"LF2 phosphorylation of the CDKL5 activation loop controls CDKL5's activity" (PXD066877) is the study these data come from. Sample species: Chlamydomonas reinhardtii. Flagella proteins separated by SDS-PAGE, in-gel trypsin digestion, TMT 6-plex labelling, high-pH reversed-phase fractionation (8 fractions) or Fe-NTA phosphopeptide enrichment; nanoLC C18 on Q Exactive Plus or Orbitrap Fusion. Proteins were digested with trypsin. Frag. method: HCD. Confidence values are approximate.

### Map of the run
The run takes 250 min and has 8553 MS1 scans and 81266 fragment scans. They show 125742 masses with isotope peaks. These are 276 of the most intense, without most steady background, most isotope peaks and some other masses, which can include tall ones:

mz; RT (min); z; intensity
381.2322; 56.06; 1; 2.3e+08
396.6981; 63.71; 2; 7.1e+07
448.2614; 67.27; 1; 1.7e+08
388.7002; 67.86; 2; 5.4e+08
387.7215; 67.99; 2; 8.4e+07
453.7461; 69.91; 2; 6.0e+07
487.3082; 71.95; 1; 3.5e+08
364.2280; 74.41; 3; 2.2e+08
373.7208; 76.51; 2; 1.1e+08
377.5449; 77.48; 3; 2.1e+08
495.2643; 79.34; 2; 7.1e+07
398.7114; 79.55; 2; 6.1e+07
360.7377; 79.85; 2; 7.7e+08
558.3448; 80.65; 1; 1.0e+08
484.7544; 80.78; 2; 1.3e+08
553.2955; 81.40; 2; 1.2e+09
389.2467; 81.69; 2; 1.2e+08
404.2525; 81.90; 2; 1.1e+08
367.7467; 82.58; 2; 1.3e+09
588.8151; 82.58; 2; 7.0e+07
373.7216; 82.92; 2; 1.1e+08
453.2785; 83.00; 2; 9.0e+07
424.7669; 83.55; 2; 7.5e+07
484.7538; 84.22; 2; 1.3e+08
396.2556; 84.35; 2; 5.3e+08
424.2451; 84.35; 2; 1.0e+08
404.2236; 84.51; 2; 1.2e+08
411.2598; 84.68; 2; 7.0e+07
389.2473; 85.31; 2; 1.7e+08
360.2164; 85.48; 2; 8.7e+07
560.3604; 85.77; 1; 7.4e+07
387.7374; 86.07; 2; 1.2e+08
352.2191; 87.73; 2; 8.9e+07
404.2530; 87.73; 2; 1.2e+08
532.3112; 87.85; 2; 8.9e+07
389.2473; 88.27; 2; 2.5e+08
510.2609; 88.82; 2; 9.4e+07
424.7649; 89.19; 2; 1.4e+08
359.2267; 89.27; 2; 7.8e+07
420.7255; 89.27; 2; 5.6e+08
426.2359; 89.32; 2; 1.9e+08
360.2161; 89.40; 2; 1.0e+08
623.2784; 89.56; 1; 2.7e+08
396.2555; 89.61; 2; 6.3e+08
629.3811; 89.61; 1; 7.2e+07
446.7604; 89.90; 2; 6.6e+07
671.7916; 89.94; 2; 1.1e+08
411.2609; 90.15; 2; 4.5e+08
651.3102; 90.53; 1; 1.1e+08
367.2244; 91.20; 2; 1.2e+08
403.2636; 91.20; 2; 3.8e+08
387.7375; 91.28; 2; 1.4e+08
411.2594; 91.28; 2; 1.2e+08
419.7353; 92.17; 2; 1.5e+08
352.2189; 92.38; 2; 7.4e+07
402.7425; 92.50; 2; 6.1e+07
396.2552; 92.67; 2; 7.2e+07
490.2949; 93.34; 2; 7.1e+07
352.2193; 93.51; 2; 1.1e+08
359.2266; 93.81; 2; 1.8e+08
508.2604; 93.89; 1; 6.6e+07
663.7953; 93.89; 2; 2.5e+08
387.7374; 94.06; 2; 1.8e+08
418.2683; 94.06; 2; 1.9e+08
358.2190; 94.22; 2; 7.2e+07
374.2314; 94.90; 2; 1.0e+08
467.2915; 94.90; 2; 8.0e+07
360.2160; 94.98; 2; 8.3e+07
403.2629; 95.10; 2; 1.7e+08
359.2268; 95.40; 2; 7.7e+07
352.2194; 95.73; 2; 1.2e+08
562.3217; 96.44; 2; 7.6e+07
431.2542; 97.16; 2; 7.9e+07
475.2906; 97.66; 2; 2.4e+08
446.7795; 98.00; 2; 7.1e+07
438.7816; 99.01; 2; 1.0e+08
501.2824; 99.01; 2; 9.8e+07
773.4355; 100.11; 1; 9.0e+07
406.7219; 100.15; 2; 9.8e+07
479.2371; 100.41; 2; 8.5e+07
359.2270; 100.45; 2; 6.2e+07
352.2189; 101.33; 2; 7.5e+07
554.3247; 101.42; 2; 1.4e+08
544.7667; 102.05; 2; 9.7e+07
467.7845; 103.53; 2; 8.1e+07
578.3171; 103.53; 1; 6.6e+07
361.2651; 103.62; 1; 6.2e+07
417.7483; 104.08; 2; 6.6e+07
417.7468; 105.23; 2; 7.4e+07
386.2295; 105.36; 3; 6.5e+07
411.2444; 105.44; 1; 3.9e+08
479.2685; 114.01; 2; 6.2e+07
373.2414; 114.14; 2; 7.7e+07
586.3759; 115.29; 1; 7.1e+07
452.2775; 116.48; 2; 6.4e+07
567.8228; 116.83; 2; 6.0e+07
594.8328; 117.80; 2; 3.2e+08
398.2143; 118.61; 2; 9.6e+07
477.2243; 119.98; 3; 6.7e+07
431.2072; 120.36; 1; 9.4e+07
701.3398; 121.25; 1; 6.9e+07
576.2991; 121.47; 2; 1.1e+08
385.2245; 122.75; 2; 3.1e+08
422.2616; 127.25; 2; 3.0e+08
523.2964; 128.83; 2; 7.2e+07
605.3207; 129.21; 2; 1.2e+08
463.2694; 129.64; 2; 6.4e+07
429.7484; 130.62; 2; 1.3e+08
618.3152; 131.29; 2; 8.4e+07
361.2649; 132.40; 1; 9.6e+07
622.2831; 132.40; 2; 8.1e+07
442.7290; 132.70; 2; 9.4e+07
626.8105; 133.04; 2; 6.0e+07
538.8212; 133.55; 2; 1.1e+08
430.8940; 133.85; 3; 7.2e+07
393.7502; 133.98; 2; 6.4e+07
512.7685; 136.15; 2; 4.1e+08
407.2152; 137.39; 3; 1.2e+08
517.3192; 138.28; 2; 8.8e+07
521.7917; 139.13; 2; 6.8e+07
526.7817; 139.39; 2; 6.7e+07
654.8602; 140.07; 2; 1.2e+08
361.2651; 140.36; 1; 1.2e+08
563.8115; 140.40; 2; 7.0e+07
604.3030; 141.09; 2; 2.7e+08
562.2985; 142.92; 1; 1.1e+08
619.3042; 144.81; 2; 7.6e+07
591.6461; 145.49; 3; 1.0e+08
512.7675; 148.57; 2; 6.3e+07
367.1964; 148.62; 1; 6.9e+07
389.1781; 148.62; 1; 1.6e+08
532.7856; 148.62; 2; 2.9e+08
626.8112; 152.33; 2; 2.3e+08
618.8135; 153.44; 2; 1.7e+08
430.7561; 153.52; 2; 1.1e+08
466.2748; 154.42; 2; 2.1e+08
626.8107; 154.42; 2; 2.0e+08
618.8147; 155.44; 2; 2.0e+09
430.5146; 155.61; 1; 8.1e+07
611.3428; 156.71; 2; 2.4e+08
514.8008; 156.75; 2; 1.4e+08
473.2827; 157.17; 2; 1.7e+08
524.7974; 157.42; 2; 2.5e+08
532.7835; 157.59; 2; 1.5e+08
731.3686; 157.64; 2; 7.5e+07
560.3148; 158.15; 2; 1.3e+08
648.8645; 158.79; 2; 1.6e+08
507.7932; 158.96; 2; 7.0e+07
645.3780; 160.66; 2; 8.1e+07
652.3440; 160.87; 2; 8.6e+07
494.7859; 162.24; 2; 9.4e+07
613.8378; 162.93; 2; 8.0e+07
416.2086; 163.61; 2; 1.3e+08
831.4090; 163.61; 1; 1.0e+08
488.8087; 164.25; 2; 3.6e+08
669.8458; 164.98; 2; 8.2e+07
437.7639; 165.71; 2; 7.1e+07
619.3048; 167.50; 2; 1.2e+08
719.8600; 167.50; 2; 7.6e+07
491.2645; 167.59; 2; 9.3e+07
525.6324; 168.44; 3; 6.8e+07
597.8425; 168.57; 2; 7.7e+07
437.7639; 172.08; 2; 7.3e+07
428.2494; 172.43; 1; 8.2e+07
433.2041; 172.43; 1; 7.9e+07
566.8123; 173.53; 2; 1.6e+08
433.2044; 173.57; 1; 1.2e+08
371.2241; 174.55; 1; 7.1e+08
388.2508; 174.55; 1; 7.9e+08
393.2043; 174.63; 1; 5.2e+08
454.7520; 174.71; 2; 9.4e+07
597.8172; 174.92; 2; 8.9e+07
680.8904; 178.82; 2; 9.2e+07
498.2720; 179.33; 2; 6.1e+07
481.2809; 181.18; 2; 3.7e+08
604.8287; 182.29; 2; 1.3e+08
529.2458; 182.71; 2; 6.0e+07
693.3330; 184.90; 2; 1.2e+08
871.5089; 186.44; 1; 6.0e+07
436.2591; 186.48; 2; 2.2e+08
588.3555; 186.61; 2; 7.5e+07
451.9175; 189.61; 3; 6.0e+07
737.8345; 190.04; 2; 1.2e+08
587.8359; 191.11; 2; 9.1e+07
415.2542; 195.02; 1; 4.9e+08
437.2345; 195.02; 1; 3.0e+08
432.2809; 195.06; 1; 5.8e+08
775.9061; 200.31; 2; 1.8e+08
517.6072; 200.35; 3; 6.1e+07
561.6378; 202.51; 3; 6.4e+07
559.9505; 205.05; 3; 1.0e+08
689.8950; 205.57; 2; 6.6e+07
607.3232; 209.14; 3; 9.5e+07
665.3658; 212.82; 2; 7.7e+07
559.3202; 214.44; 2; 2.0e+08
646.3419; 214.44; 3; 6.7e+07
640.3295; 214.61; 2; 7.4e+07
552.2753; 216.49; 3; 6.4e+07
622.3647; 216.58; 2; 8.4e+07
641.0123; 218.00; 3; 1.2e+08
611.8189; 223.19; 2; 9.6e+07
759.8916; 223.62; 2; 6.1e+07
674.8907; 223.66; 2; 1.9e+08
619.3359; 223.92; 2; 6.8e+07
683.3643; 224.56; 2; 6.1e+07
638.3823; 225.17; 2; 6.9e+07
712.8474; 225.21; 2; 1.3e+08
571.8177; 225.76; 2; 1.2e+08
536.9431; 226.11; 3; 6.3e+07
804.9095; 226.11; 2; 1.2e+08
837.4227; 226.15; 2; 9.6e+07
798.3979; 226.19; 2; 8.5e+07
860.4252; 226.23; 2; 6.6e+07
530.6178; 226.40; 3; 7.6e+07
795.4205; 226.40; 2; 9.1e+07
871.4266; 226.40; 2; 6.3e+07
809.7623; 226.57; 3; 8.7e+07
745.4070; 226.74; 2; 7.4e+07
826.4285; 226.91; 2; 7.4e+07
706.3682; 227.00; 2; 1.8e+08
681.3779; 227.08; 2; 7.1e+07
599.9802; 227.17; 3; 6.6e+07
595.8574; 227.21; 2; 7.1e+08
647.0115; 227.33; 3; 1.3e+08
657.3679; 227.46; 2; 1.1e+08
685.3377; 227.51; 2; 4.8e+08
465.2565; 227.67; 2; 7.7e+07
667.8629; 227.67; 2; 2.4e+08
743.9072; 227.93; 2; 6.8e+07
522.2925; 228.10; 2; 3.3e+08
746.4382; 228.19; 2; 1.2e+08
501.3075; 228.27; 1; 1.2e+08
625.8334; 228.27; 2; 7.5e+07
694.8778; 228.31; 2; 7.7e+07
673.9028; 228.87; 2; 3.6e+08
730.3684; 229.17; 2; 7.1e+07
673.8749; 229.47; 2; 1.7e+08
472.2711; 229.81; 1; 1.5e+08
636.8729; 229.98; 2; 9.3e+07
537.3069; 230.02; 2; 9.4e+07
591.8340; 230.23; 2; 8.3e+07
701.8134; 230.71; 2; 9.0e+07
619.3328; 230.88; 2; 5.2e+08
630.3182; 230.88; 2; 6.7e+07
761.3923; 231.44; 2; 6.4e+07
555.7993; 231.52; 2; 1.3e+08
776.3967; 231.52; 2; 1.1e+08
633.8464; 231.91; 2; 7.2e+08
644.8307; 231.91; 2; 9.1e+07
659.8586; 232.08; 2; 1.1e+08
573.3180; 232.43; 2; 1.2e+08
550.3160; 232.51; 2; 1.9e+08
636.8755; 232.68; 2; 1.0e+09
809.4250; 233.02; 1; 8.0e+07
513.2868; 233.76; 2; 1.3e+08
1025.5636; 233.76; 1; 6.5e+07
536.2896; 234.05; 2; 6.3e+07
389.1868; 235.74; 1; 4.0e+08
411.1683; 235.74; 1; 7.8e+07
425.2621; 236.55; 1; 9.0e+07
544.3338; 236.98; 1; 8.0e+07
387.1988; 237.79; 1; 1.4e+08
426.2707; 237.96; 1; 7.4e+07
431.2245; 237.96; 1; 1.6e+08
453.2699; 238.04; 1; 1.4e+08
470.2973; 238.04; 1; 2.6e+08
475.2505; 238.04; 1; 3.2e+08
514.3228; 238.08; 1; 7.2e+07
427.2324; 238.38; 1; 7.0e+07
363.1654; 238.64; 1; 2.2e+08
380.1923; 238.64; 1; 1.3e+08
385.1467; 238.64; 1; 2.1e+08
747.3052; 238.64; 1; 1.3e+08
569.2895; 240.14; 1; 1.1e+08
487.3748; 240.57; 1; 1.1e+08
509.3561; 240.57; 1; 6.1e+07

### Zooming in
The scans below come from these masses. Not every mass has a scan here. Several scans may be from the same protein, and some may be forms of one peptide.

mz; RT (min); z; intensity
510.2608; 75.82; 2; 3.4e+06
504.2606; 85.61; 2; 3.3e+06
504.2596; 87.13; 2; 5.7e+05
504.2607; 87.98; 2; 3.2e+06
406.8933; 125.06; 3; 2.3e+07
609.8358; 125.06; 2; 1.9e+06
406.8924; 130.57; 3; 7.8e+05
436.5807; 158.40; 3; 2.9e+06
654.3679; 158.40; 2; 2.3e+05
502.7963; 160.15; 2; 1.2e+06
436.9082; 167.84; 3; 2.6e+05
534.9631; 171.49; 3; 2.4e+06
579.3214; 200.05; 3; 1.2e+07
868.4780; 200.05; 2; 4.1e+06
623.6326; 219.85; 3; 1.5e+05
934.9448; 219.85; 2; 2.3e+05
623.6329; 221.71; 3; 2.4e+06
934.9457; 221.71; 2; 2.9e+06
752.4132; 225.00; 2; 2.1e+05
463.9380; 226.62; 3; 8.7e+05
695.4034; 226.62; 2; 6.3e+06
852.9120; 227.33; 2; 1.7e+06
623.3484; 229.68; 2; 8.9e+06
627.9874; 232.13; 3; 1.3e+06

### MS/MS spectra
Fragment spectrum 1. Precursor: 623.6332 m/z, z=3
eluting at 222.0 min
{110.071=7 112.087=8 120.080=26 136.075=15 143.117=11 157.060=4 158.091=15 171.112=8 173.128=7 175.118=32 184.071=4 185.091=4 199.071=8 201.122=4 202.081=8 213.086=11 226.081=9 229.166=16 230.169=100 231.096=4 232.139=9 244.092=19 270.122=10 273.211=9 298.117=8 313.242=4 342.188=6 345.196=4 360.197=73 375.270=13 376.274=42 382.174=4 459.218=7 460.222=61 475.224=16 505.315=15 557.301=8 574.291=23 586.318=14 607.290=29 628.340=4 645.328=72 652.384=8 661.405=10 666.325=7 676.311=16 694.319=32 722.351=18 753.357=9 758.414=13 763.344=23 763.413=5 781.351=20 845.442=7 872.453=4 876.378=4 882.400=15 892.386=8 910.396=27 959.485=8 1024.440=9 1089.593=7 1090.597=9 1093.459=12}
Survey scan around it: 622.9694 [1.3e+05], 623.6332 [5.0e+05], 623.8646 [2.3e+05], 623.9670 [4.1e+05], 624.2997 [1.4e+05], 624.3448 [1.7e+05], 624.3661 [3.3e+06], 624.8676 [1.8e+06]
Assignment: [TMT6plex]-DDFSSENSIAVDQGR (almost certain)
Protein: Dynein axonemal heavy chain 7 (CHLRE_02g141606v5, A0A2K3E486)
Fragment ions: 230.17 = intact tag; 360.20 = y3; 645.33 = y6; 460.22 = b2; 175.12 = y1; 694.32 = b4; 607.29 = b3; 910.40 = b6; 120.08 = immonium F; 763.34 = b5-H2O; 574.29 = y5; 781.35 = b5; 244.09 = int(EN); 475.22 = y4; 676.31 = b4-H2O; 158.09 = y1-NH3; 882.40 = a6; 758.41 = y7; 1093.46 = b8-H2O; 143.12 = int(AV-CO); 226.08 = int(EN-H2O); 753.36 = a5; 232.14 = y2; 1024.44 = b7; 202.08 = int(NS); 959.49 = y9; 892.39 = b6-H2O; 171.11 = int(AV); 112.09 = immonium R-NH3; 845.44 = y8; 666.33 = a4; 173.13 = int(SI-CO); 342.19 = y3-H2O; 345.20 = b1; 184.07 = int(NS-H2O); 201.12 = int(SI)

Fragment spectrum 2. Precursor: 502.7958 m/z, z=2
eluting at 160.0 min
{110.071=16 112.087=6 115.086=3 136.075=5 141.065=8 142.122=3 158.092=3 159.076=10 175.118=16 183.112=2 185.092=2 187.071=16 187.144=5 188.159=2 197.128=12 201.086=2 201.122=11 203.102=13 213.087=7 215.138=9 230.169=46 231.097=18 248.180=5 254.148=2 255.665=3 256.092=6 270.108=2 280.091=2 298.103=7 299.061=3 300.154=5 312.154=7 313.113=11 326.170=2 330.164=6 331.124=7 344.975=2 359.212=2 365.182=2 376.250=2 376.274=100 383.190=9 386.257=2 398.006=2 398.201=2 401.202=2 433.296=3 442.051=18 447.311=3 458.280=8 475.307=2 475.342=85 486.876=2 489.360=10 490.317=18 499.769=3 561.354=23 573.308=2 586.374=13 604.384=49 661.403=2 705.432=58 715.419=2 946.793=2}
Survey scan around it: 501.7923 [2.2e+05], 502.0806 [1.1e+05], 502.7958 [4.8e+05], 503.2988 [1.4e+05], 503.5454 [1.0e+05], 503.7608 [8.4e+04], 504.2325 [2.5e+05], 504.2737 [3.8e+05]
Assignment: ADITEVK[TMT6plex] (almost certain)
Protein: Dynein axonemal heavy chain 7 (CHLRE_02g141606v5, A0A2K3E486)
Fragment ions: 376.27 = y1; 475.34 = y2; 705.43 = y4; 604.38 = y3; 230.17 = intact tag; 231.10 = int(TE); 187.07 = b2; 203.10 = int(TE-CO); 586.37 = y3-H2O; 197.13 = int(IT-H2O); 159.08 = a2; 215.14 = int(IT); 383.19 = b4-H2O; 213.09 = int(TE-H2O); 312.15 = int(DIT-H2O); 330.16 = int(DIT); 187.14 = int(IT-CO); 300.15 = b3; 401.20 = b4

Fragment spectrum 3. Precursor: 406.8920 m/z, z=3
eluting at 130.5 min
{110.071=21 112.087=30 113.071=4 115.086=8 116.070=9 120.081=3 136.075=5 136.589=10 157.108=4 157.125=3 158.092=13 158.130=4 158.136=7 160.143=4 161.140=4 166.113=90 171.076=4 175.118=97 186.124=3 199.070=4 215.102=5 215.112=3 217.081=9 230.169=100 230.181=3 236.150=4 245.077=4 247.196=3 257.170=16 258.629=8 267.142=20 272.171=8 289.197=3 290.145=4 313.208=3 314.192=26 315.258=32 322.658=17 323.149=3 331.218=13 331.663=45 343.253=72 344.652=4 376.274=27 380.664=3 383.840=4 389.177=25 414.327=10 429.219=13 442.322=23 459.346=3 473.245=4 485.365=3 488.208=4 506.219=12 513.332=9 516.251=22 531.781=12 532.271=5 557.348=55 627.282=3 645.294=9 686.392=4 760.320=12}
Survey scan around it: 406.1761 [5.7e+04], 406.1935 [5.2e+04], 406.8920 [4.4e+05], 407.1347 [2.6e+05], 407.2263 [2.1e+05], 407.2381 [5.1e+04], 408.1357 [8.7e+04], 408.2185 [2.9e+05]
Assignment: [TMT6plex]-LVDESDRR (almost certain)
Protein: Dynein axonemal heavy chain 7 (CHLRE_02g141606v5, A0A2K3E486)
Fragment ions: 230.17 = intact tag; 175.12 = y1; 166.11 = y2++; 343.25 = b1; 557.35 = b3; 331.66 = y5++; 315.26 = a1; 112.09 = immonium R-NH3; 314.19 = y2-NH3; 389.18 = y6++; 442.32 = b2; 516.25 = y4-NH3; 267.14 = y4++; 322.66 = y5-H2O++; 331.22 = y2; 429.22 = y3-NH3; 158.09 = y1-NH3; 760.32 = y6-NH3; 414.33 = a2; 645.29 = y5-NH3; 217.08 = int(ES); 258.63 = y4-NH3++; 215.10 = int(VD); 157.11 = y1-H2O; 488.21 = int(ESDR); 245.08 = int(DE); 686.39 = b4; 199.07 = int(ES-H2O); 323.15 = y5-NH3++; 380.66 = y6-NH3++; 215.11 = y3-NH3++; 313.21 = y2-H2O

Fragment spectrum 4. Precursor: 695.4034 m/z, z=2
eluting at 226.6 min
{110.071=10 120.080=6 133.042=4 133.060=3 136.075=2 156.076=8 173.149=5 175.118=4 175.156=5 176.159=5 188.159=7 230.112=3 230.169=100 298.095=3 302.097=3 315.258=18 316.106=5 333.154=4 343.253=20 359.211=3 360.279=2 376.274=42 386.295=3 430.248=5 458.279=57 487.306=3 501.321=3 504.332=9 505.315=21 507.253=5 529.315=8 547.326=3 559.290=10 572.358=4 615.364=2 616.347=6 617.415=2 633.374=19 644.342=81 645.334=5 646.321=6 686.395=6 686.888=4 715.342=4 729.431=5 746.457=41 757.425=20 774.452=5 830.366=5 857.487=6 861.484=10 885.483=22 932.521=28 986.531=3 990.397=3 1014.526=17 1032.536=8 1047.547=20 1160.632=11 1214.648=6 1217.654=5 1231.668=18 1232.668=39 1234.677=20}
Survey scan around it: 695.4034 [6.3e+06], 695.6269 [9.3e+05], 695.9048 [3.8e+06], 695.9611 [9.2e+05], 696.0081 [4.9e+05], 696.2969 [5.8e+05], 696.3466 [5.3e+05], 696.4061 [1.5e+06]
Assignment: [TMT6plex]-LDADLQEK[TMT6plex] (almost certain)
Protein: Dynein axonemal heavy chain 7 (CHLRE_02g141606v5, A0A2K3E486)
Fragment ions: 230.17 = intact tag; 644.34 = b4; 458.28 = b2; 376.27 = y1; 746.46 = y4; 932.52 = y6; 885.48 = b6; 505.32 = y2; 1047.55 = y7; 343.25 = b1; 757.43 = b5; 633.37 = y3; 315.26 = a1; 1014.53 = b7; 861.48 = y5; 529.32 = b3; 686.40 = parent-H2O++; 857.49 = a6; 616.35 = y3-NH3; 729.43 = y4-NH3; 686.89 = parent-NH3++; 986.53 = a7; 302.10 = int(DAD); 501.32 = a3; 487.31 = y2-H2O; 615.36 = y3-H2O

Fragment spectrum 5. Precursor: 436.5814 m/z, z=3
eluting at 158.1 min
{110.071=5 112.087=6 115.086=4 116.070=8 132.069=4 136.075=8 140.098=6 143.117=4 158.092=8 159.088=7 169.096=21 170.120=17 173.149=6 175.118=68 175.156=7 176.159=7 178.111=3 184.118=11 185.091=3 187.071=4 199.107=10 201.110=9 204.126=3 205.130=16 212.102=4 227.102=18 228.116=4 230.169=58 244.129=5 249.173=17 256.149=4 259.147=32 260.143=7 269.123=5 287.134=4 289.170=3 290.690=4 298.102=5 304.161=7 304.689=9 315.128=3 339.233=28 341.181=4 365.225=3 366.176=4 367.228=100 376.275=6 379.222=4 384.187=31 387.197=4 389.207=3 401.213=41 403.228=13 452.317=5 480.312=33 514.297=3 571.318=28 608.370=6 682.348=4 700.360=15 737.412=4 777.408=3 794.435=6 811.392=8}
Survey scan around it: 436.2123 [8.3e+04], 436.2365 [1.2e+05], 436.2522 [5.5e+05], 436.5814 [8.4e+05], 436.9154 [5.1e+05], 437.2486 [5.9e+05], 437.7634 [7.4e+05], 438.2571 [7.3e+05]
Assignment: [TMT6plex]-HLQEGLPER (almost certain)
Protein: Dynein axonemal heavy chain 7 (CHLRE_02g141606v5, A0A2K3E486)
Fragment ions: 367.23 = b1; 175.12 = y1; 230.17 = intact tag; 401.21 = y3; 480.31 = b2; 384.19 = y3-NH3; 339.23 = a1; 571.32 = y5; 227.10 = int(PE); 700.36 = y6; 184.12 = b1++; 199.11 = int(PE-CO); 201.11 = y3++; 304.69 = b3++; 158.09 = y1-NH3; 811.39 = y7-NH3; 304.16 = y2; 794.44 = b5; 608.37 = b3; 112.09 = immonium R-NH3; 452.32 = a2; 110.07 = immonium H; 682.35 = y6-H2O; 187.07 = int(EG); 287.13 = y2-NH3; 737.41 = b4; 777.41 = b5-NH3; 514.30 = y4; 389.21 = b5-NH3++; 315.13 = int(QEG)

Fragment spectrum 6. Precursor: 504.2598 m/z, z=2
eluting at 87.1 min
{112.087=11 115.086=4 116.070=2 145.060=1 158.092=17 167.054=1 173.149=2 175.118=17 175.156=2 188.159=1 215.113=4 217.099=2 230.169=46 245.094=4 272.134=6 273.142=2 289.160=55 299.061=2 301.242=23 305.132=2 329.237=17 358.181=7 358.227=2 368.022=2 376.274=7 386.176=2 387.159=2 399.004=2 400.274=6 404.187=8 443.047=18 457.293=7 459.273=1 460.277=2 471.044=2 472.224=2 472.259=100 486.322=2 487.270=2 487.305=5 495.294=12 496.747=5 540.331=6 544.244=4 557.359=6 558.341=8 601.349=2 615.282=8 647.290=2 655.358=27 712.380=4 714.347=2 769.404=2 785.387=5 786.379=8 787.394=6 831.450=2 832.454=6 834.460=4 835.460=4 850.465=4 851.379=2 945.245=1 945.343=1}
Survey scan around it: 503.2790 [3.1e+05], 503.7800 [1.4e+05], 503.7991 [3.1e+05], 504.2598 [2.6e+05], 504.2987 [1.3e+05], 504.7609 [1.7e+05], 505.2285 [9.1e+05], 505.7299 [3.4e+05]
Assignment: [TMT6plex]-VAGM[Oxidation]DGGR (more likely than not)
Protein: Dynein axonemal heavy chain 7 (CHLRE_02g141606v5, A0A2K3E486), if the peptide is right
Fragment ions: 472.26 = parent-CH4SO++; 289.16 = y3; 230.17 = intact tag; 655.36 = b5-CH4SO; 301.24 = a1; 329.24 = b1; 175.12 = y1; 158.09 = y1-NH3; 112.09 = immonium R-NH3; 404.19 = y4; 615.28 = y7-CH4SO; 457.29 = b3; 540.33 = b4-CH4SO; 272.13 = y3-NH3; 400.27 = b2; 215.11 = y2-NH3; 712.38 = b6-CH4SO; 544.24 = y6-CH4SO; 387.16 = y4-NH3; 386.18 = y4-H2O; 769.40 = b7-CH4SO

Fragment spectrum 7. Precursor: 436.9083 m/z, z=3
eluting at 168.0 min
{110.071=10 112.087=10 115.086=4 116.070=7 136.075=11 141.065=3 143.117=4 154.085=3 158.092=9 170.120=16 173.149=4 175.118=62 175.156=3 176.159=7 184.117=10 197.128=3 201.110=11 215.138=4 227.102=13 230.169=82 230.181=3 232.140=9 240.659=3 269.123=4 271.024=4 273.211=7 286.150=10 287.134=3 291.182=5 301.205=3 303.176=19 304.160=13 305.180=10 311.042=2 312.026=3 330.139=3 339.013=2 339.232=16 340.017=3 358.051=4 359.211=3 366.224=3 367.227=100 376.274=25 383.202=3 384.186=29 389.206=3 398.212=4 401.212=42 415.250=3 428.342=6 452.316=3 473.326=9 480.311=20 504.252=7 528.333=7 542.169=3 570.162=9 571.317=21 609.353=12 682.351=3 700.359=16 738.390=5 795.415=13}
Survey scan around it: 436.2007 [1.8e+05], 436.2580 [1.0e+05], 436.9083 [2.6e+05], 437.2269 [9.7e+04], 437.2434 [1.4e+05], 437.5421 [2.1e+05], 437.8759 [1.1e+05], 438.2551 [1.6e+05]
Compared with scan 5, the neutral mass is about 0.98 Da heavier. Recurring here: that scan's b1++, b2, y1, y2, y3, y3++, y5 and y6. Shifted by that mass, divided by the ion's charge: that scan's b3 to 609.35, b3++ to 305.18, b4 to 738.39, b5 to 795.42.
Assignment: [TMT6plex]-HLQ[Deamidated]EGLPER (almost certain)
Protein: Dynein axonemal heavy chain 7 (CHLRE_02g141606v5, A0A2K3E486)
Fragment ions: 367.23 = b1; 230.17 = intact tag; 175.12 = y1; 401.21 = y3; 384.19 = y3-NH3; 571.32 = y5; 480.31 = b2; 339.23 = a1; 700.36 = y6; 304.16 = y2; 795.42 = b5; 227.10 = int(PE); 609.35 = b3; 201.11 = y3++; 110.07 = immonium H; 286.15 = y2-H2O; 305.18 = b3++; 184.12 = b1++; 112.09 = immonium R-NH3; 158.09 = y1-NH3; 738.39 = b4; 398.21 = b5++; 287.13 = y2-NH3; 452.32 = a2; 240.66 = b2++; 682.35 = y6-H2O; 383.20 = y3-H2O; 389.21 = b5-H2O++

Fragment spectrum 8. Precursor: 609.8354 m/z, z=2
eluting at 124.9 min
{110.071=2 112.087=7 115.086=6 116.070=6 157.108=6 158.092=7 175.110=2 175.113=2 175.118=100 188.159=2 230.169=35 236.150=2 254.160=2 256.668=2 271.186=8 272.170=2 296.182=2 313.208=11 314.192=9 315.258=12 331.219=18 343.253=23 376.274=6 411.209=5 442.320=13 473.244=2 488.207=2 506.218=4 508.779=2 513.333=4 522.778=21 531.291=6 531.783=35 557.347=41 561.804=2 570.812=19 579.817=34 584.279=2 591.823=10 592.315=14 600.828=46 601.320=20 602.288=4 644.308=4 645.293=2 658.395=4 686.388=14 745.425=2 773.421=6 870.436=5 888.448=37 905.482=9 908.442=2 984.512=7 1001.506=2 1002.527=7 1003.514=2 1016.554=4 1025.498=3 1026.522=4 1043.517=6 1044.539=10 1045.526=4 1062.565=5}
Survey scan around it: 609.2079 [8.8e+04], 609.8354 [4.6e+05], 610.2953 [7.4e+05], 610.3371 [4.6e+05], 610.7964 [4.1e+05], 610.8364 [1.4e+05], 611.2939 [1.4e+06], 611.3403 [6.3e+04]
The same neutral mass as scan 3, in a different charge state, but 6 min earlier. Shared peaks include that scan's b1, b2, b3, b4, y1 and y2.
Assignment: [TMT6plex]-LVDESDRR (almost certain)
Protein: Dynein axonemal heavy chain 7 (CHLRE_02g141606v5, A0A2K3E486)
Fragment ions: 175.12 = y1; 600.83 = parent-H2O++; 557.35 = b3; 888.45 = b6; 230.17 = intact tag; 343.25 = b1; 522.78 = b7++; 601.32 = parent-NH3++; 331.22 = y2; 686.39 = b4; 442.32 = b2; 315.26 = a1; 313.21 = y2-H2O; 1044.54 = b7; 314.19 = y2-NH3; 158.09 = y1-NH3; 112.09 = immonium R-NH3; 773.42 = b5; 157.11 = y1-H2O; 870.44 = b6-H2O; 658.40 = a4; 644.31 = y5-H2O; 1016.55 = a7; 645.29 = y5-NH3; 488.21 = int(ESDR); 745.43 = a5

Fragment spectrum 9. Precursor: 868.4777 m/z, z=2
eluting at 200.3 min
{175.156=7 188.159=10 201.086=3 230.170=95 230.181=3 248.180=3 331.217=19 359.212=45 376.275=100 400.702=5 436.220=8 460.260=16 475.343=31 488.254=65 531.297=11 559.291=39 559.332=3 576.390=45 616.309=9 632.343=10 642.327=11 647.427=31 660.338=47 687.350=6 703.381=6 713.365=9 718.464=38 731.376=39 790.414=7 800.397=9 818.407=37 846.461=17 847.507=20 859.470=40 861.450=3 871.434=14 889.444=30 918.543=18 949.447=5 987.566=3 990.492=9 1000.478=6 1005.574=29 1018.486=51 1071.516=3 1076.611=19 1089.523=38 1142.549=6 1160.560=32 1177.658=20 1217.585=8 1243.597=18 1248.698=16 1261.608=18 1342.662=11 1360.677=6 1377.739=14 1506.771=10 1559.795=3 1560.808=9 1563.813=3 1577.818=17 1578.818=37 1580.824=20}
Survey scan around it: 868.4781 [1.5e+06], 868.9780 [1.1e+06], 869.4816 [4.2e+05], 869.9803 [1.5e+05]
Assignment: [TMT6plex]-EEATASAEAATVK[TMT6plex] (almost certain)
Protein: Dynein axonemal heavy chain 7 (CHLRE_02g141606v5, A0A2K3E486)
Fragment ions: 376.28 = y1; 230.17 = intact tag; 488.25 = b2; 1018.49 = b8; 660.34 = b4; 359.21 = b1; 576.39 = y3; 859.47 = parent-H2O++; 731.38 = b5; 559.29 = b3; 1089.52 = b9; 718.46 = y5; 818.41 = b6; 1160.56 = b10; 647.43 = y4; 475.34 = y2; 889.44 = b7; 1005.57 = y8; 847.51 = y6; 1177.66 = y10; 331.22 = a1; 1076.61 = y9; 1243.60 = b11-H2O; 1261.61 = b11; 918.54 = y7; 460.26 = a2; 1248.70 = y11; 1377.74 = y12; 871.43 = b7-H2O; 642.33 = b4-H2O; 531.30 = a3; 1342.66 = b12-H2O; 632.34 = a4; 990.49 = a8; 800.40 = b6-H2O; 713.37 = b5-H2O; 790.41 = a6; 703.38 = a5; 1360.68 = b12; 1000.48 = b8-H2O; 1142.55 = b10-H2O; 987.57 = y8-H2O; 201.09 = int(EA); 861.45 = a7; 1071.52 = b9-H2O

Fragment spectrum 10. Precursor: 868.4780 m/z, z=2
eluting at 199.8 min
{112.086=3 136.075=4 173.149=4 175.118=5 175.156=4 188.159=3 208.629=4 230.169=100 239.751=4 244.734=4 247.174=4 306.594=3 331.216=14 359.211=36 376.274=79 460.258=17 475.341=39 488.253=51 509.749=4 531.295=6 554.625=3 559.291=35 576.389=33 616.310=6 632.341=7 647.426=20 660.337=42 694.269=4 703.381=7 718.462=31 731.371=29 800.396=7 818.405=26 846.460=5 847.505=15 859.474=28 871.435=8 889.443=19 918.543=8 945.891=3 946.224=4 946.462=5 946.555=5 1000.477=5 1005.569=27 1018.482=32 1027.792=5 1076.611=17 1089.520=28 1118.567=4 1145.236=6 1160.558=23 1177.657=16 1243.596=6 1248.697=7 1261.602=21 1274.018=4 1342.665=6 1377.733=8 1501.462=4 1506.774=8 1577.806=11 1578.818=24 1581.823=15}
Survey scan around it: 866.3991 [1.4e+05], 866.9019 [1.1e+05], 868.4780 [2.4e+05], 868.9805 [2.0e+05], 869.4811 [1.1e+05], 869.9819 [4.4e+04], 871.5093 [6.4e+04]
Same precursor as scan 9. Recurring here: scan 9's y5, y6, y7, y8, y9, y10, y11 and y12.
Assignment: [TMT6plex]-EEATASAEAATVK[TMT6plex] (almost certain)
Protein: Dynein axonemal heavy chain 7 (CHLRE_02g141606v5, A0A2K3E486)
Fragment ions: 230.17 = intact tag; 376.27 = y1; 488.25 = b2; 660.34 = b4; 475.34 = y2; 359.21 = b1; 559.29 = b3; 576.39 = y3; 1018.48 = b8; 718.46 = y5; 731.37 = b5; 1089.52 = b9; 859.47 = parent-H2O++; 1005.57 = y8; 818.41 = b6; 1160.56 = b10; 1261.60 = b11; 647.43 = y4; 889.44 = b7; 1076.61 = y9; 460.26 = a2; 1177.66 = y10; 847.51 = y6; 331.22 = a1; 918.54 = y7; 871.44 = b7-H2O; 1377.73 = y12; 703.38 = a5; 800.40 = b6-H2O; 632.34 = a4; 1248.70 = y11; 1342.67 = b12-H2O; 1243.60 = b11-H2O; 531.30 = a3; 1000.48 = b8-H2O

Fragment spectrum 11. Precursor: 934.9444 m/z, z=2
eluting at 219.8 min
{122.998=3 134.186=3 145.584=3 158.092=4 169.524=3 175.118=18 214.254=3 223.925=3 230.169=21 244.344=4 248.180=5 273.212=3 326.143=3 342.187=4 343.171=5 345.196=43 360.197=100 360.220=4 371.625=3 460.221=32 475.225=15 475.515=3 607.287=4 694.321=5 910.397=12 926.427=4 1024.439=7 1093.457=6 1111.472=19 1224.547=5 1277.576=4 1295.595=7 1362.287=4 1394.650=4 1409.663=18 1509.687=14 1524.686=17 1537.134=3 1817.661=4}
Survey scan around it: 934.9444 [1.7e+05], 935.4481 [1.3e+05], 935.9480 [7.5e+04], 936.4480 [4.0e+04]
The same neutral mass as scan 1, in a different charge state, but 2 min earlier. Shared peaks include scan 1's b2, b3, b4, b6, b7, y1, y3 and y4.
Assignment: [TMT6plex]-DDFSSENSIAVDQGR (almost certain)
Protein: Dynein axonemal heavy chain 7 (CHLRE_02g141606v5, A0A2K3E486)
Fragment ions: 360.20 = y3; 345.20 = b1; 460.22 = b2; 230.17 = intact tag; 1111.47 = b8; 175.12 = y1; 1409.66 = y13; 1524.69 = y14; 475.23 = y4; 1509.69 = b12; 910.40 = b6; 1024.44 = b7; 1295.60 = b10; 1093.46 = b8-H2O; 343.17 = y3-NH3; 694.32 = b4; 1224.55 = b9; 1277.58 = b10-H2O; 158.09 = y1-NH3; 342.19 = y3-H2O; 926.43 = parent-NH3++; 607.29 = b3; 1394.65 = b11

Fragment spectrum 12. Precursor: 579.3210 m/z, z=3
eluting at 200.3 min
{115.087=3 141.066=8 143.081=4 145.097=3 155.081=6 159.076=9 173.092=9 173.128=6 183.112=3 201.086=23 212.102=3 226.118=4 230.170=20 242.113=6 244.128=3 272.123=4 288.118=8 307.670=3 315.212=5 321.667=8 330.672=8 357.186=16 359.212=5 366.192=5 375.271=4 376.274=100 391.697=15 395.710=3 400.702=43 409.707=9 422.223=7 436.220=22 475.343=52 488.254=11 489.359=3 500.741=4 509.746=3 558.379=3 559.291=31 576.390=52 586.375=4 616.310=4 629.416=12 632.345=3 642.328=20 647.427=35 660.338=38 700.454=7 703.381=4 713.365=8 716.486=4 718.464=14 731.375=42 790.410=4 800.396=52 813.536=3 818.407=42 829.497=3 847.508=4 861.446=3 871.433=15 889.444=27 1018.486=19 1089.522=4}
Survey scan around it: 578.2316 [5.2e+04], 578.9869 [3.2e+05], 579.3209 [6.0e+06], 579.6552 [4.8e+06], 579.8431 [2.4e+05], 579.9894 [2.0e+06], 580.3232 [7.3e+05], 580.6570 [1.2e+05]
Same neutral mass as scan 10, at another charge. Recurring here: that scan's b8, b9, y1, y2, y3, y4, y5 and y6.
Assignment: [TMT6plex]-EEATASAEAATVK[TMT6plex] (almost certain)
Protein: Dynein axonemal heavy chain 7 (CHLRE_02g141606v5, A0A2K3E486)
Fragment ions: 376.27 = y1; 800.40 = b6-H2O; 576.39 = y3; 475.34 = y2; 731.38 = b5; 818.41 = b6; 660.34 = b4; 647.43 = y4; 559.29 = b3; 889.44 = b7; 201.09 = int(EA); 642.33 = b4-H2O; 230.17 = intact tag; 1018.49 = b8; 871.43 = b7-H2O; 718.46 = y5; 629.42 = y4-H2O; 488.25 = b2; 159.08 = int(AS); 173.09 = int(AT); 288.12 = int(SAE); 713.37 = b5-H2O; 141.07 = int(AS-H2O); 700.45 = y5-H2O; 155.08 = int(AT-H2O); 315.21 = y4-H2O++; 359.21 = b1; 226.12 = int(ATA-H2O); 790.41 = a6; 143.08 = int(AA); 1089.52 = b9; 847.51 = y6; 272.12 = int(AEA); 703.38 = a5; 632.35 = a4; 829.50 = y6-H2O; 861.45 = a7; 115.09 = int(AA-CO); 244.13 = int(ATA); 558.38 = y3-H2O; 145.10 = int(AT-CO)

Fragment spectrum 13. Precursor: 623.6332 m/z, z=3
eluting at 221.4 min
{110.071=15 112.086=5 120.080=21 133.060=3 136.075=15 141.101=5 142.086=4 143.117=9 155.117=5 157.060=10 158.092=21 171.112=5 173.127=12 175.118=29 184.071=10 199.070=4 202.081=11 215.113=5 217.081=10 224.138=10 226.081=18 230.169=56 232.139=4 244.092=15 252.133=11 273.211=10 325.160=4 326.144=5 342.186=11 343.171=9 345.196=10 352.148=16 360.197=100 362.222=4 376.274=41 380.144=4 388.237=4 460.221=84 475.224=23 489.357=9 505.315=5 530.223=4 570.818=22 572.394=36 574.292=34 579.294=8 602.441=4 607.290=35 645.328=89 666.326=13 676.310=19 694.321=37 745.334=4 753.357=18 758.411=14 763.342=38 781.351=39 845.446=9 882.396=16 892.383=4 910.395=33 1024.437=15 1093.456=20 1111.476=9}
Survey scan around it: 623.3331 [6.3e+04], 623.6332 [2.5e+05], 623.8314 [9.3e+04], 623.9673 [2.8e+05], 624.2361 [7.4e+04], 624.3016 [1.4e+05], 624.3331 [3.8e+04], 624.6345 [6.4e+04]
The same precursor as scan 1. Shared peaks include that scan's y1, y2, y3, y4, y5, y6, y7 and y8.
Assignment: [TMT6plex]-DDFSSENSIAVDQGR (almost certain)
Protein: Dynein axonemal heavy chain 7 (CHLRE_02g141606v5, A0A2K3E486)
Fragment ions: 360.20 = y3; 645.33 = y6; 460.22 = b2; 230.17 = intact tag; 781.35 = b5; 763.34 = b5-H2O; 694.32 = b4; 607.29 = b3; 574.29 = y5; 910.40 = b6; 175.12 = y1; 475.22 = y4; 158.09 = y1-NH3; 120.08 = immonium F; 1093.46 = b8-H2O; 676.31 = b4-H2O; 753.36 = a5; 226.08 = int(EN-H2O); 882.40 = a6; 1024.44 = b7; 244.09 = int(EN); 758.41 = y7; 666.33 = a4; 342.19 = y3-H2O; 202.08 = int(NS); 217.08 = int(SE); 345.20 = b1; 184.07 = int(NS-H2O); 845.45 = y8; 1111.48 = b8; 343.17 = y3-NH3; 143.12 = int(AV-CO); 579.29 = a3; 171.11 = int(AV); 112.09 = immonium R-NH3; 215.11 = y2-NH3; 232.14 = y2; 199.07 = int(SE-H2O); 892.38 = b6-H2O

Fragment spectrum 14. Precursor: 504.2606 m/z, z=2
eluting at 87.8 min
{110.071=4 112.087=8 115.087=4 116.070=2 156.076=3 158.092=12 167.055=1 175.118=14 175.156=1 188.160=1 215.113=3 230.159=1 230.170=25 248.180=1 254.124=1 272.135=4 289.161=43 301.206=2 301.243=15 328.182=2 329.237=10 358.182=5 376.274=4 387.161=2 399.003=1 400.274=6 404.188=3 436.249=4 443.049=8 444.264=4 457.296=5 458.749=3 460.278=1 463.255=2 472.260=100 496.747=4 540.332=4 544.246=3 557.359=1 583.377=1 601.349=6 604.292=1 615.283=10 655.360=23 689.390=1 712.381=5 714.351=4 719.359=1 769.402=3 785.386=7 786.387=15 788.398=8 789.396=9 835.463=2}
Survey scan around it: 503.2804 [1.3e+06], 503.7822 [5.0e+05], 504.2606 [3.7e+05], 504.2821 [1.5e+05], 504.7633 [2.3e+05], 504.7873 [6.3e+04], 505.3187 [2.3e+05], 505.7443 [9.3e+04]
Assignment: [TMT6plex]-VAGM[Oxidation]DGGR (highly likely)
Protein: Dynein axonemal heavy chain 7 (CHLRE_02g141606v5, A0A2K3E486)
Fragment ions: 472.26 = parent-CH4SO++; 289.16 = y3; 230.17 = intact tag; 655.36 = b5-CH4SO; 301.24 = a1; 175.12 = y1; 158.09 = y1-NH3; 615.28 = y7-CH4SO; 329.24 = b1; 112.09 = immonium R-NH3; 400.27 = b2; 457.30 = b3; 712.38 = b6-CH4SO; 540.33 = b4-CH4SO; 272.14 = y3-NH3; 544.25 = y6-CH4SO; 769.40 = b7-CH4SO; 404.19 = y4; 215.11 = y2-NH3; 387.16 = y4-NH3; 719.36 = b5

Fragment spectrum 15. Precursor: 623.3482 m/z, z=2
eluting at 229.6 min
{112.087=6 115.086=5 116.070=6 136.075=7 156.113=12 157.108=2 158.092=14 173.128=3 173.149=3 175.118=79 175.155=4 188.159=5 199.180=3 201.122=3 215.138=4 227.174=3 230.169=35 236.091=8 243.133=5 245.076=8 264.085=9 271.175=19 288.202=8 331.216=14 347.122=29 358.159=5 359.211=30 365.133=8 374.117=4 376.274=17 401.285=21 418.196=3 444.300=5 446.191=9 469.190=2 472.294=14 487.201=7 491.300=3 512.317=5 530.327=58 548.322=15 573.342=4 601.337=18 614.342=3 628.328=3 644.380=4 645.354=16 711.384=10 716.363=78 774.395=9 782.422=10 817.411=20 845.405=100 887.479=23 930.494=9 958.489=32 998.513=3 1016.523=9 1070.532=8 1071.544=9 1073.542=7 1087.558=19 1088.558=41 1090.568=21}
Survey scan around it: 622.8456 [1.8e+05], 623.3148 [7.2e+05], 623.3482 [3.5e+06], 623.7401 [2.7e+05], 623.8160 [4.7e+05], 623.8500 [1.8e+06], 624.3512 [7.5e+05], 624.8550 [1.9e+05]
Assignment: [TMT6plex]-EIEDEILR (almost certain)
Protein: Dynein axonemal heavy chain 7 (CHLRE_02g141606v5, A0A2K3E486)
Fragment ions: 845.41 = b5; 175.12 = y1; 716.36 = b4; 530.33 = y4; 230.17 = intact tag; 958.49 = b6; 359.21 = b1; 887.48 = y7; 401.29 = y3; 817.41 = a5; 271.18 = y2-NH3; 601.34 = b3; 645.35 = y5; 331.22 = a1; 158.09 = y1-NH3; 472.29 = b2; 930.49 = a6; 774.40 = y6; 288.20 = y2; 245.08 = int(ED); 487.20 = int(IEDE); 112.09 = immonium R-NH3; 444.30 = a2; 358.16 = int(IED); 243.13 = int(IE); 512.32 = y4-H2O; 374.12 = int(EDE); 215.14 = int(IE-CO); 573.34 = a3; 199.18 = int(IL-CO); 227.17 = int(IL); 614.34 = parent-H2O++; 628.33 = y5-NH3; 157.11 = y1-H2O

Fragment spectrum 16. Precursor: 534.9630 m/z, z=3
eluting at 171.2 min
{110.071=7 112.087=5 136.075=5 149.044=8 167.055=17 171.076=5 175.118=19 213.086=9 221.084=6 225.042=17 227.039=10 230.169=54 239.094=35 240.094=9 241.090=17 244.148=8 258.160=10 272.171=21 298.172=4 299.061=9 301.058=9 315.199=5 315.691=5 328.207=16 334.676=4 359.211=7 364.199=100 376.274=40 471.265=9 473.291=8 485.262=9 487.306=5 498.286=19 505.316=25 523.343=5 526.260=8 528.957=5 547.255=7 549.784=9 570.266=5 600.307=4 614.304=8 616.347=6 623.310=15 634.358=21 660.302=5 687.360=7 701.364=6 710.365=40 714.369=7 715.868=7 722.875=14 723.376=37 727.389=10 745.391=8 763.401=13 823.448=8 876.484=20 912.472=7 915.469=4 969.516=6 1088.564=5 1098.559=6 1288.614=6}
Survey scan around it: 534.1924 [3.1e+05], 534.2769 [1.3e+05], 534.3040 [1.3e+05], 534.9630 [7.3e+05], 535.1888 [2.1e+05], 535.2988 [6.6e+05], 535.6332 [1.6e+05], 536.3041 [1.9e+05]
Assignment: [TMT6plex]-ERPDLEEEK[TMT6plex] (almost certain)
Protein: Dynein axonemal heavy chain 7 (CHLRE_02g141606v5, A0A2K3E486)
Fragment ions: 364.20 = b4++; 230.17 = intact tag; 710.37 = b4-NH3; 376.27 = y1; 505.32 = y2; 634.36 = y3; 876.48 = y5; 498.29 = b2-NH3; 763.40 = y4; 727.39 = b4; 258.16 = b2++; 549.78 = b7++; 485.26 = b6++; 213.09 = int(PD); 614.30 = b8++; 745.39 = y4-H2O; 823.45 = b5-NH3; 359.21 = b1; 1098.56 = b7; 616.35 = y3-H2O; 969.52 = b6; 1088.56 = y7; 112.09 = immonium R-NH3; 487.31 = y2-H2O; 528.96 = parent-H2O+++; 298.17 = b3-NH3++

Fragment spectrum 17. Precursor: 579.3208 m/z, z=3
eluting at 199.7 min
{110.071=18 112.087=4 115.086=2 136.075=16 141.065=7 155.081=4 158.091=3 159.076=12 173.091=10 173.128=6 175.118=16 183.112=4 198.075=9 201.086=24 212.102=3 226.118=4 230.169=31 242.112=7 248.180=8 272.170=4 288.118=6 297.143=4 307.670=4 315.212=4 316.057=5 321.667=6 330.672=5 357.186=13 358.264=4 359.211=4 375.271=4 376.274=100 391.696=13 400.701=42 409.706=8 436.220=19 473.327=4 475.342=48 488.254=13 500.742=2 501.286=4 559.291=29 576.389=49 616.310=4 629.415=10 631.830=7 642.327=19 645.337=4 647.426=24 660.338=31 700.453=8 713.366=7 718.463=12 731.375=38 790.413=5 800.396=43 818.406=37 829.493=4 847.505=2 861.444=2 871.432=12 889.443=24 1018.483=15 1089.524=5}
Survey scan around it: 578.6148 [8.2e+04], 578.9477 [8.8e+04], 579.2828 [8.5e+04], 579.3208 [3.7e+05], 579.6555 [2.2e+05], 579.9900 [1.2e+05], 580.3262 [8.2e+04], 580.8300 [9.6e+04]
Same neutral mass as scan 9, in a different charge state. The peaks in common include that scan's b8, b9, y1, y2, y3, y4, y5 and y6.
Assignment: [TMT6plex]-EEATASAEAATVK[TMT6plex] (almost certain)
Protein: Dynein axonemal heavy chain 7 (CHLRE_02g141606v5, A0A2K3E486)
Fragment ions: 376.27 = y1; 576.39 = y3; 475.34 = y2; 800.40 = b6-H2O; 731.38 = b5; 818.41 = b6; 660.34 = b4; 230.17 = intact tag; 559.29 = b3; 201.09 = int(EA); 647.43 = y4; 889.44 = b7; 642.33 = b4-H2O; 1018.48 = b8; 488.25 = b2; 159.08 = int(AS); 871.43 = b7-H2O; 718.46 = y5; 629.42 = y4-H2O; 173.09 = int(AT); 700.45 = y5-H2O; 141.07 = int(AS-H2O); 713.37 = b5-H2O; 288.12 = int(SAE); 790.41 = a6; 1089.52 = b9; 358.26 = y1-H2O; 829.49 = y6-H2O; 155.08 = int(AT-H2O); 315.21 = y4-H2O++; 359.21 = b1; 861.44 = a7; 847.51 = y6

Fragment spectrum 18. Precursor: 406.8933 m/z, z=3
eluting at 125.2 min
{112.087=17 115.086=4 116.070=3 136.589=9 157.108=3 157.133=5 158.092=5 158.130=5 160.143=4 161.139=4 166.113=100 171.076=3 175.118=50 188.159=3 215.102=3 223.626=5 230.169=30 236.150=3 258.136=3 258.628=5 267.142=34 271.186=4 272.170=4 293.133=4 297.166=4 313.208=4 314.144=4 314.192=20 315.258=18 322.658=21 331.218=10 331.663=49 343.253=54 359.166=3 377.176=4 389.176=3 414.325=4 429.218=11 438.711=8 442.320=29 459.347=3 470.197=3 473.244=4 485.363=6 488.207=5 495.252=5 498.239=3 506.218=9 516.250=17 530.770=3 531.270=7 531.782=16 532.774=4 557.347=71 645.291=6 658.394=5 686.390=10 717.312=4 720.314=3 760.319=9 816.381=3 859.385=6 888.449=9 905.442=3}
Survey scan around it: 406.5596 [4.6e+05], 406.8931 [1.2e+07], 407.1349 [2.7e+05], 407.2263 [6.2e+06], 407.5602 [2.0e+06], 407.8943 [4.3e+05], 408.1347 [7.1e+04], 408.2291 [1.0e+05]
Same neutral mass as scan 8, at another charge and at about the same time. The peaks in common include scan 8's b1, b2, b3, b4, b6, y1 and y2.
Assignment: [TMT6plex]-LVDESDRR (almost certain)
Protein: Dynein axonemal heavy chain 7 (CHLRE_02g141606v5, A0A2K3E486)
Fragment ions: 166.11 = y2++; 557.35 = b3; 343.25 = b1; 175.12 = y1; 331.66 = y5++; 267.14 = y4++; 230.17 = intact tag; 442.32 = b2; 322.66 = y5-H2O++; 314.19 = y2-NH3; 315.26 = a1; 112.09 = immonium R-NH3; 516.25 = y4-NH3; 429.22 = y3-NH3; 686.39 = b4; 331.22 = y2; 760.32 = y6-NH3; 888.45 = b6; 438.71 = y7++; 859.39 = y7-NH3; 645.29 = y5-NH3; 658.39 = a4; 223.63 = y3++; 158.09 = y1-NH3; 488.21 = int(ESDR); 258.63 = y4-NH3++; 414.33 = a2; 313.21 = y2-H2O; 389.18 = y6++; 258.14 = y4-H2O++; 157.11 = y1-H2O; 215.10 = int(VD); 359.17 = int(SDR)

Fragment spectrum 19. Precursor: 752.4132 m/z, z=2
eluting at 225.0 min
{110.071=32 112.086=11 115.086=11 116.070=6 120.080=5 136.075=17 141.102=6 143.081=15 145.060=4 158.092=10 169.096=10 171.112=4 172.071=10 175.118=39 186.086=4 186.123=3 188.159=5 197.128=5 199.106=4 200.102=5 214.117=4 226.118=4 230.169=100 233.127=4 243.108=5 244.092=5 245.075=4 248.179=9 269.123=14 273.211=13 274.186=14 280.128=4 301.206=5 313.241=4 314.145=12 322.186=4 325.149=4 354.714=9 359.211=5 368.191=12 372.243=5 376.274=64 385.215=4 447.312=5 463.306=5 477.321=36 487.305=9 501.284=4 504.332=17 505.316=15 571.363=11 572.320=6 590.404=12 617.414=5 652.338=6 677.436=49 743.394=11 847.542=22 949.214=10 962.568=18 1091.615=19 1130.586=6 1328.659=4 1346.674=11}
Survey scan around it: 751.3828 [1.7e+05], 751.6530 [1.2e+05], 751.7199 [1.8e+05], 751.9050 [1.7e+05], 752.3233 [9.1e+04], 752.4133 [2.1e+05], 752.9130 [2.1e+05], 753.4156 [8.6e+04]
Assignment: AAGNVEDGLSITK[TMT6plex] (almost certain)
Protein: Dynein axonemal heavy chain 7 (CHLRE_02g141606v5, A0A2K3E486)
Fragment ions: 230.17 = intact tag; 376.27 = y1; 677.44 = y4; 477.32 = y2; 847.54 = y6; 1091.62 = y8; 962.57 = y7; 143.08 = b2; 590.40 = y3; 314.15 = b4; 115.09 = a2; 243.11 = int(AGN); 200.10 = b3

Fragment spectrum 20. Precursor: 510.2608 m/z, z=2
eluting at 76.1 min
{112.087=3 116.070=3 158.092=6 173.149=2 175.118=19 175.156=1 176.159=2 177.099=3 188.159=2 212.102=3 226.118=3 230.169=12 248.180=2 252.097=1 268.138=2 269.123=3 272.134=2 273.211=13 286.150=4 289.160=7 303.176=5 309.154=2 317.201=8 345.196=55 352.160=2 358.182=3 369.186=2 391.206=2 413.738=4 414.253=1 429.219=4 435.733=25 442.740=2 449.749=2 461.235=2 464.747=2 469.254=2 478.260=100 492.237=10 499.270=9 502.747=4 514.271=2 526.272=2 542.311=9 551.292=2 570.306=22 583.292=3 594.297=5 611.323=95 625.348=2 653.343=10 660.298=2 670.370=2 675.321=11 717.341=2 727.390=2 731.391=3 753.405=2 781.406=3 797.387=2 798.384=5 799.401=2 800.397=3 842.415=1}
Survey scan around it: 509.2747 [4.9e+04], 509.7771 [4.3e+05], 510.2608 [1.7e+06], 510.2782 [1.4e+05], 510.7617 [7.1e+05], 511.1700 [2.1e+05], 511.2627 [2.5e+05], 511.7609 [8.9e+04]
Assignment: [TMT6plex]-DPGAM[Oxidation]QR (more likely than not)
Protein: Dynein axonemal heavy chain 7 (CHLRE_02g141606v5, A0A2K3E486), if the peptide is right
Fragment ions: 478.26 = parent-CH4SO++; 611.32 = y6-CH4SO; 345.20 = b1; 570.31 = b4; 175.12 = y1; 230.17 = intact tag; 675.32 = y6; 653.34 = b5-CH4SO; 542.31 = a4; 499.27 = b3; 317.20 = a1; 158.09 = y1-NH3; 303.18 = y2; 286.15 = y2-NH3; 112.09 = immonium R-NH3; 226.12 = int(PGA); 781.41 = b6-CH4SO; 717.34 = b5; 514.27 = y5-CH4SO; 414.25 = a2

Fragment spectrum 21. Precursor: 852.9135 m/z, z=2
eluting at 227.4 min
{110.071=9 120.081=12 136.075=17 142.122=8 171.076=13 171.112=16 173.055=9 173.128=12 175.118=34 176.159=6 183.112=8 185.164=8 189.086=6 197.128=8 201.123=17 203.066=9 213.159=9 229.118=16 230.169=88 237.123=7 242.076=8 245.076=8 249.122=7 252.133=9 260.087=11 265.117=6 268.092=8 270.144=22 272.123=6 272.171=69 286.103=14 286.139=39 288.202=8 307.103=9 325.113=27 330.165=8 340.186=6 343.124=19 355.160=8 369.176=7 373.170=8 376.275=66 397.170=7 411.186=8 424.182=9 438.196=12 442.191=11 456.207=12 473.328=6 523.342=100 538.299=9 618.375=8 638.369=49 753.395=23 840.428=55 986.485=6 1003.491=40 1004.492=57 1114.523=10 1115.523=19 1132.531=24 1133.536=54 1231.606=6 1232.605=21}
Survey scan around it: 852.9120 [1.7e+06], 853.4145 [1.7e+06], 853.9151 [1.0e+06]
Assignment: LGDSTVEYSDDFK[TMT6plex] (almost certain)
Protein: Dynein axonemal heavy chain 7 (CHLRE_02g141606v5, A0A2K3E486)
Fragment ions: 523.34 = y2; 230.17 = intact tag; 376.28 = y1; 840.43 = y5; 638.37 = y3; 1003.49 = y6; 286.14 = b3; 1132.53 = y7; 753.40 = y4; 201.12 = int(TV); 136.08 = immonium Y; 171.11 = b2; 229.12 = int(VE); 171.08 = int(ST-H2O); 456.21 = b5-H2O; 173.13 = int(TV-CO); 120.08 = immonium F; 260.09 = int(GDS); 1114.52 = y7-H2O; 173.06 = int(GD); 203.07 = int(DS); 330.17 = int(TVE); 355.16 = b4-H2O; 373.17 = b4; 183.11 = int(TV-H2O); 242.08 = int(GDS-H2O); 189.09 = int(ST); 1231.61 = y8

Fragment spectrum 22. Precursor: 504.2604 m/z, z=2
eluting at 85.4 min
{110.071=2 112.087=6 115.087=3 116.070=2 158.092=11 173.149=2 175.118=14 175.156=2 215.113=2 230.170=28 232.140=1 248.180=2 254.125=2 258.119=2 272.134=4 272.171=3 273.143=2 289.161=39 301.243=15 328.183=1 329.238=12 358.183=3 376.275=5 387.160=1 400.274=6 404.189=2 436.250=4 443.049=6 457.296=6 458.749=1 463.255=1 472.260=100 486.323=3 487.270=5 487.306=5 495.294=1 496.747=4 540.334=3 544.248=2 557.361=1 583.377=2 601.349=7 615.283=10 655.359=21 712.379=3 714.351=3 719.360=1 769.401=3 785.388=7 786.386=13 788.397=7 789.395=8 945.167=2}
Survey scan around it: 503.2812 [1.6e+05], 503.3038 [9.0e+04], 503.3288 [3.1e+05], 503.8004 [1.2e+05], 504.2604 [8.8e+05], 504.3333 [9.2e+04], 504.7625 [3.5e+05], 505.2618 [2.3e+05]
The same precursor as scan 14, but 2 min earlier. Shared peaks include scan 14's b1, b2, b3, b5, y1, y3 and y4.
Assignment: [TMT6plex]-VAGM[Oxidation]DGGR (highly likely)
Protein: Dynein axonemal heavy chain 7 (CHLRE_02g141606v5, A0A2K3E486)
Fragment ions: 472.26 = parent-CH4SO++; 289.16 = y3; 230.17 = intact tag; 655.36 = b5-CH4SO; 301.24 = a1; 175.12 = y1; 329.24 = b1; 158.09 = y1-NH3; 615.28 = y7-CH4SO; 400.27 = b2; 112.09 = immonium R-NH3; 457.30 = b3; 272.13 = y3-NH3; 712.38 = b6-CH4SO; 540.33 = b4-CH4SO; 769.40 = b7-CH4SO; 544.25 = y6-CH4SO; 215.11 = y2-NH3; 404.19 = y4; 387.16 = y4-NH3; 719.36 = b5; 232.14 = y2

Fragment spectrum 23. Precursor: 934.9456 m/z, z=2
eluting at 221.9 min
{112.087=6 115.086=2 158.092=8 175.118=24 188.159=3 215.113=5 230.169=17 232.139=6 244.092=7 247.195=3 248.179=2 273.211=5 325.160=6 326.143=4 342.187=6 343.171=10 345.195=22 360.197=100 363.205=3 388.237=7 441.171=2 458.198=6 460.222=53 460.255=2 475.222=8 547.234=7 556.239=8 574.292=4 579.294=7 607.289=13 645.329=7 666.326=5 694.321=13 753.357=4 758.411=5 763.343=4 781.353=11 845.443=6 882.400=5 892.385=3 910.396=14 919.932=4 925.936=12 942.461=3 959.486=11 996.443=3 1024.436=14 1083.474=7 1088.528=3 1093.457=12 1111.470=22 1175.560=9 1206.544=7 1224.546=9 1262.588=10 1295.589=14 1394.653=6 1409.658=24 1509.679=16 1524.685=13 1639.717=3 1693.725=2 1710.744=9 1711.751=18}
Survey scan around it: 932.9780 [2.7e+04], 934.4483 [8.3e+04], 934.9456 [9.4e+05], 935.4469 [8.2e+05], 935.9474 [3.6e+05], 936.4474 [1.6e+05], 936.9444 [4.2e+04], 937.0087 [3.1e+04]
The same neutral mass as scan 1, at another charge and at about the same time. The peaks in common include that scan's y2, y3, y4, y5, y6, y7, y8 and y9.
Assignment: [TMT6plex]-DDFSSENSIAVDQGR (almost certain)
Protein: Dynein axonemal heavy chain 7 (CHLRE_02g141606v5, A0A2K3E486)
Fragment ions: 360.20 = y3; 460.22 = b2; 175.12 = y1; 1409.66 = y13; 345.20 = b1; 1111.47 = b8; 230.17 = intact tag; 1509.68 = b12; 1295.59 = b10; 910.40 = b6; 1024.44 = b7; 607.29 = b3; 1524.69 = y14; 694.32 = b4; 925.94 = parent-H2O++; 1093.46 = b8-H2O; 959.49 = y9; 781.35 = b5; 1262.59 = y12; 343.17 = y3-NH3; 1224.55 = b9; 1175.56 = y11; 158.09 = y1-NH3; 475.22 = y4; 579.29 = a3; 645.33 = y6; 1083.47 = a8; 1206.54 = b9-H2O; 244.09 = int(EN); 845.44 = y8; 342.19 = y3-H2O; 1394.65 = b11; 458.20 = y4-NH3; 112.09 = immonium R-NH3; 232.14 = y2; 758.41 = y7; 882.40 = a6; 215.11 = y2-NH3; 666.33 = a4; 574.29 = y5; 753.36 = a5; 763.34 = b5-H2O; 1088.53 = y10; 996.44 = a7; 942.46 = y9-NH3; 892.39 = b6-H2O

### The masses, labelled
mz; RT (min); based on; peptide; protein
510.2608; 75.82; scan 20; [TMT6plex]-DPGAM[Oxidation]QR (uncertain); Dynein axonemal heavy chain 7 (A0A2K3E486), if the peptide is right
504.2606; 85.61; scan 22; [TMT6plex]-VAGM[Oxidation]DGGR; Dynein axonemal heavy chain 7 (A0A2K3E486)
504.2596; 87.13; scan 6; [TMT6plex]-VAGM[Oxidation]DGGR (uncertain); Dynein axonemal heavy chain 7 (A0A2K3E486), if the peptide is right
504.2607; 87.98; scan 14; [TMT6plex]-VAGM[Oxidation]DGGR; Dynein axonemal heavy chain 7 (A0A2K3E486)
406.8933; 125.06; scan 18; [TMT6plex]-LVDESDRR; Dynein axonemal heavy chain 7 (A0A2K3E486)
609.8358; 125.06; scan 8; [TMT6plex]-LVDESDRR; Dynein axonemal heavy chain 7 (A0A2K3E486)
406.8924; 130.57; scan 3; [TMT6plex]-LVDESDRR; Dynein axonemal heavy chain 7 (A0A2K3E486)
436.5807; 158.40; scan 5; [TMT6plex]-HLQEGLPER; Dynein axonemal heavy chain 7 (A0A2K3E486)
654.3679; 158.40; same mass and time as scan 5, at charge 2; [TMT6plex]-HLQEGLPER; Dynein axonemal heavy chain 7 (A0A2K3E486)
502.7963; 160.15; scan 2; ADITEVK[TMT6plex]; Dynein axonemal heavy chain 7 (A0A2K3E486)
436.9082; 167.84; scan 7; [TMT6plex]-HLQ[Deamidated]EGLPER; Dynein axonemal heavy chain 7 (A0A2K3E486)
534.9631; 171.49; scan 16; [TMT6plex]-ERPDLEEEK[TMT6plex]; Dynein axonemal heavy chain 7 (A0A2K3E486)
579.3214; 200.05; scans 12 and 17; [TMT6plex]-EEATASAEAATVK[TMT6plex]; Dynein axonemal heavy chain 7 (A0A2K3E486)
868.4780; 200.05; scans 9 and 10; [TMT6plex]-EEATASAEAATVK[TMT6plex]; Dynein axonemal heavy chain 7 (A0A2K3E486)
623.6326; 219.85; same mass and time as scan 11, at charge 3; [TMT6plex]-DDFSSENSIAVDQGR; Dynein axonemal heavy chain 7 (A0A2K3E486)
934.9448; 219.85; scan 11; [TMT6plex]-DDFSSENSIAVDQGR; Dynein axonemal heavy chain 7 (A0A2K3E486)
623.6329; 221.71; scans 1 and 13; [TMT6plex]-DDFSSENSIAVDQGR; Dynein axonemal heavy chain 7 (A0A2K3E486)
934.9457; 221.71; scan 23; [TMT6plex]-DDFSSENSIAVDQGR; Dynein axonemal heavy chain 7 (A0A2K3E486)
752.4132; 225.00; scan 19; AAGNVEDGLSITK[TMT6plex]; Dynein axonemal heavy chain 7 (A0A2K3E486)
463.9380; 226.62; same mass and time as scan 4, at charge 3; [TMT6plex]-LDADLQEK[TMT6plex]; Dynein axonemal heavy chain 7 (A0A2K3E486)
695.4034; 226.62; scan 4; [TMT6plex]-LDADLQEK[TMT6plex]; Dynein axonemal heavy chain 7 (A0A2K3E486)
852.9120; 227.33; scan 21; LGDSTVEYSDDFK[TMT6plex]; Dynein axonemal heavy chain 7 (A0A2K3E486)
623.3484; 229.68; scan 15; [TMT6plex]-EIEDEILR; Dynein axonemal heavy chain 7 (A0A2K3E486)
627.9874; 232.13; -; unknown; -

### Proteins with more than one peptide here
- Scans 1, 2, 3, 4, 5, 7, 8, 9, 10, 11, 12, 13, 14, 15, 16, 17, 18, 19, 21, 22 and 23: 11 peptides of Dynein axonemal heavy chain 7 (CHLRE_02g141606v5, A0A2K3E486). These scans cover residues 2120-2128, 2323-2335, 2349-2356, 2573-2580, 2774-2786, 2816-2822, 2973-2980, 3096-3110, 3191-3203, 3247-3255 and 3271-3278 of its 4152 residues. Scans 6 and 20 may belong here too.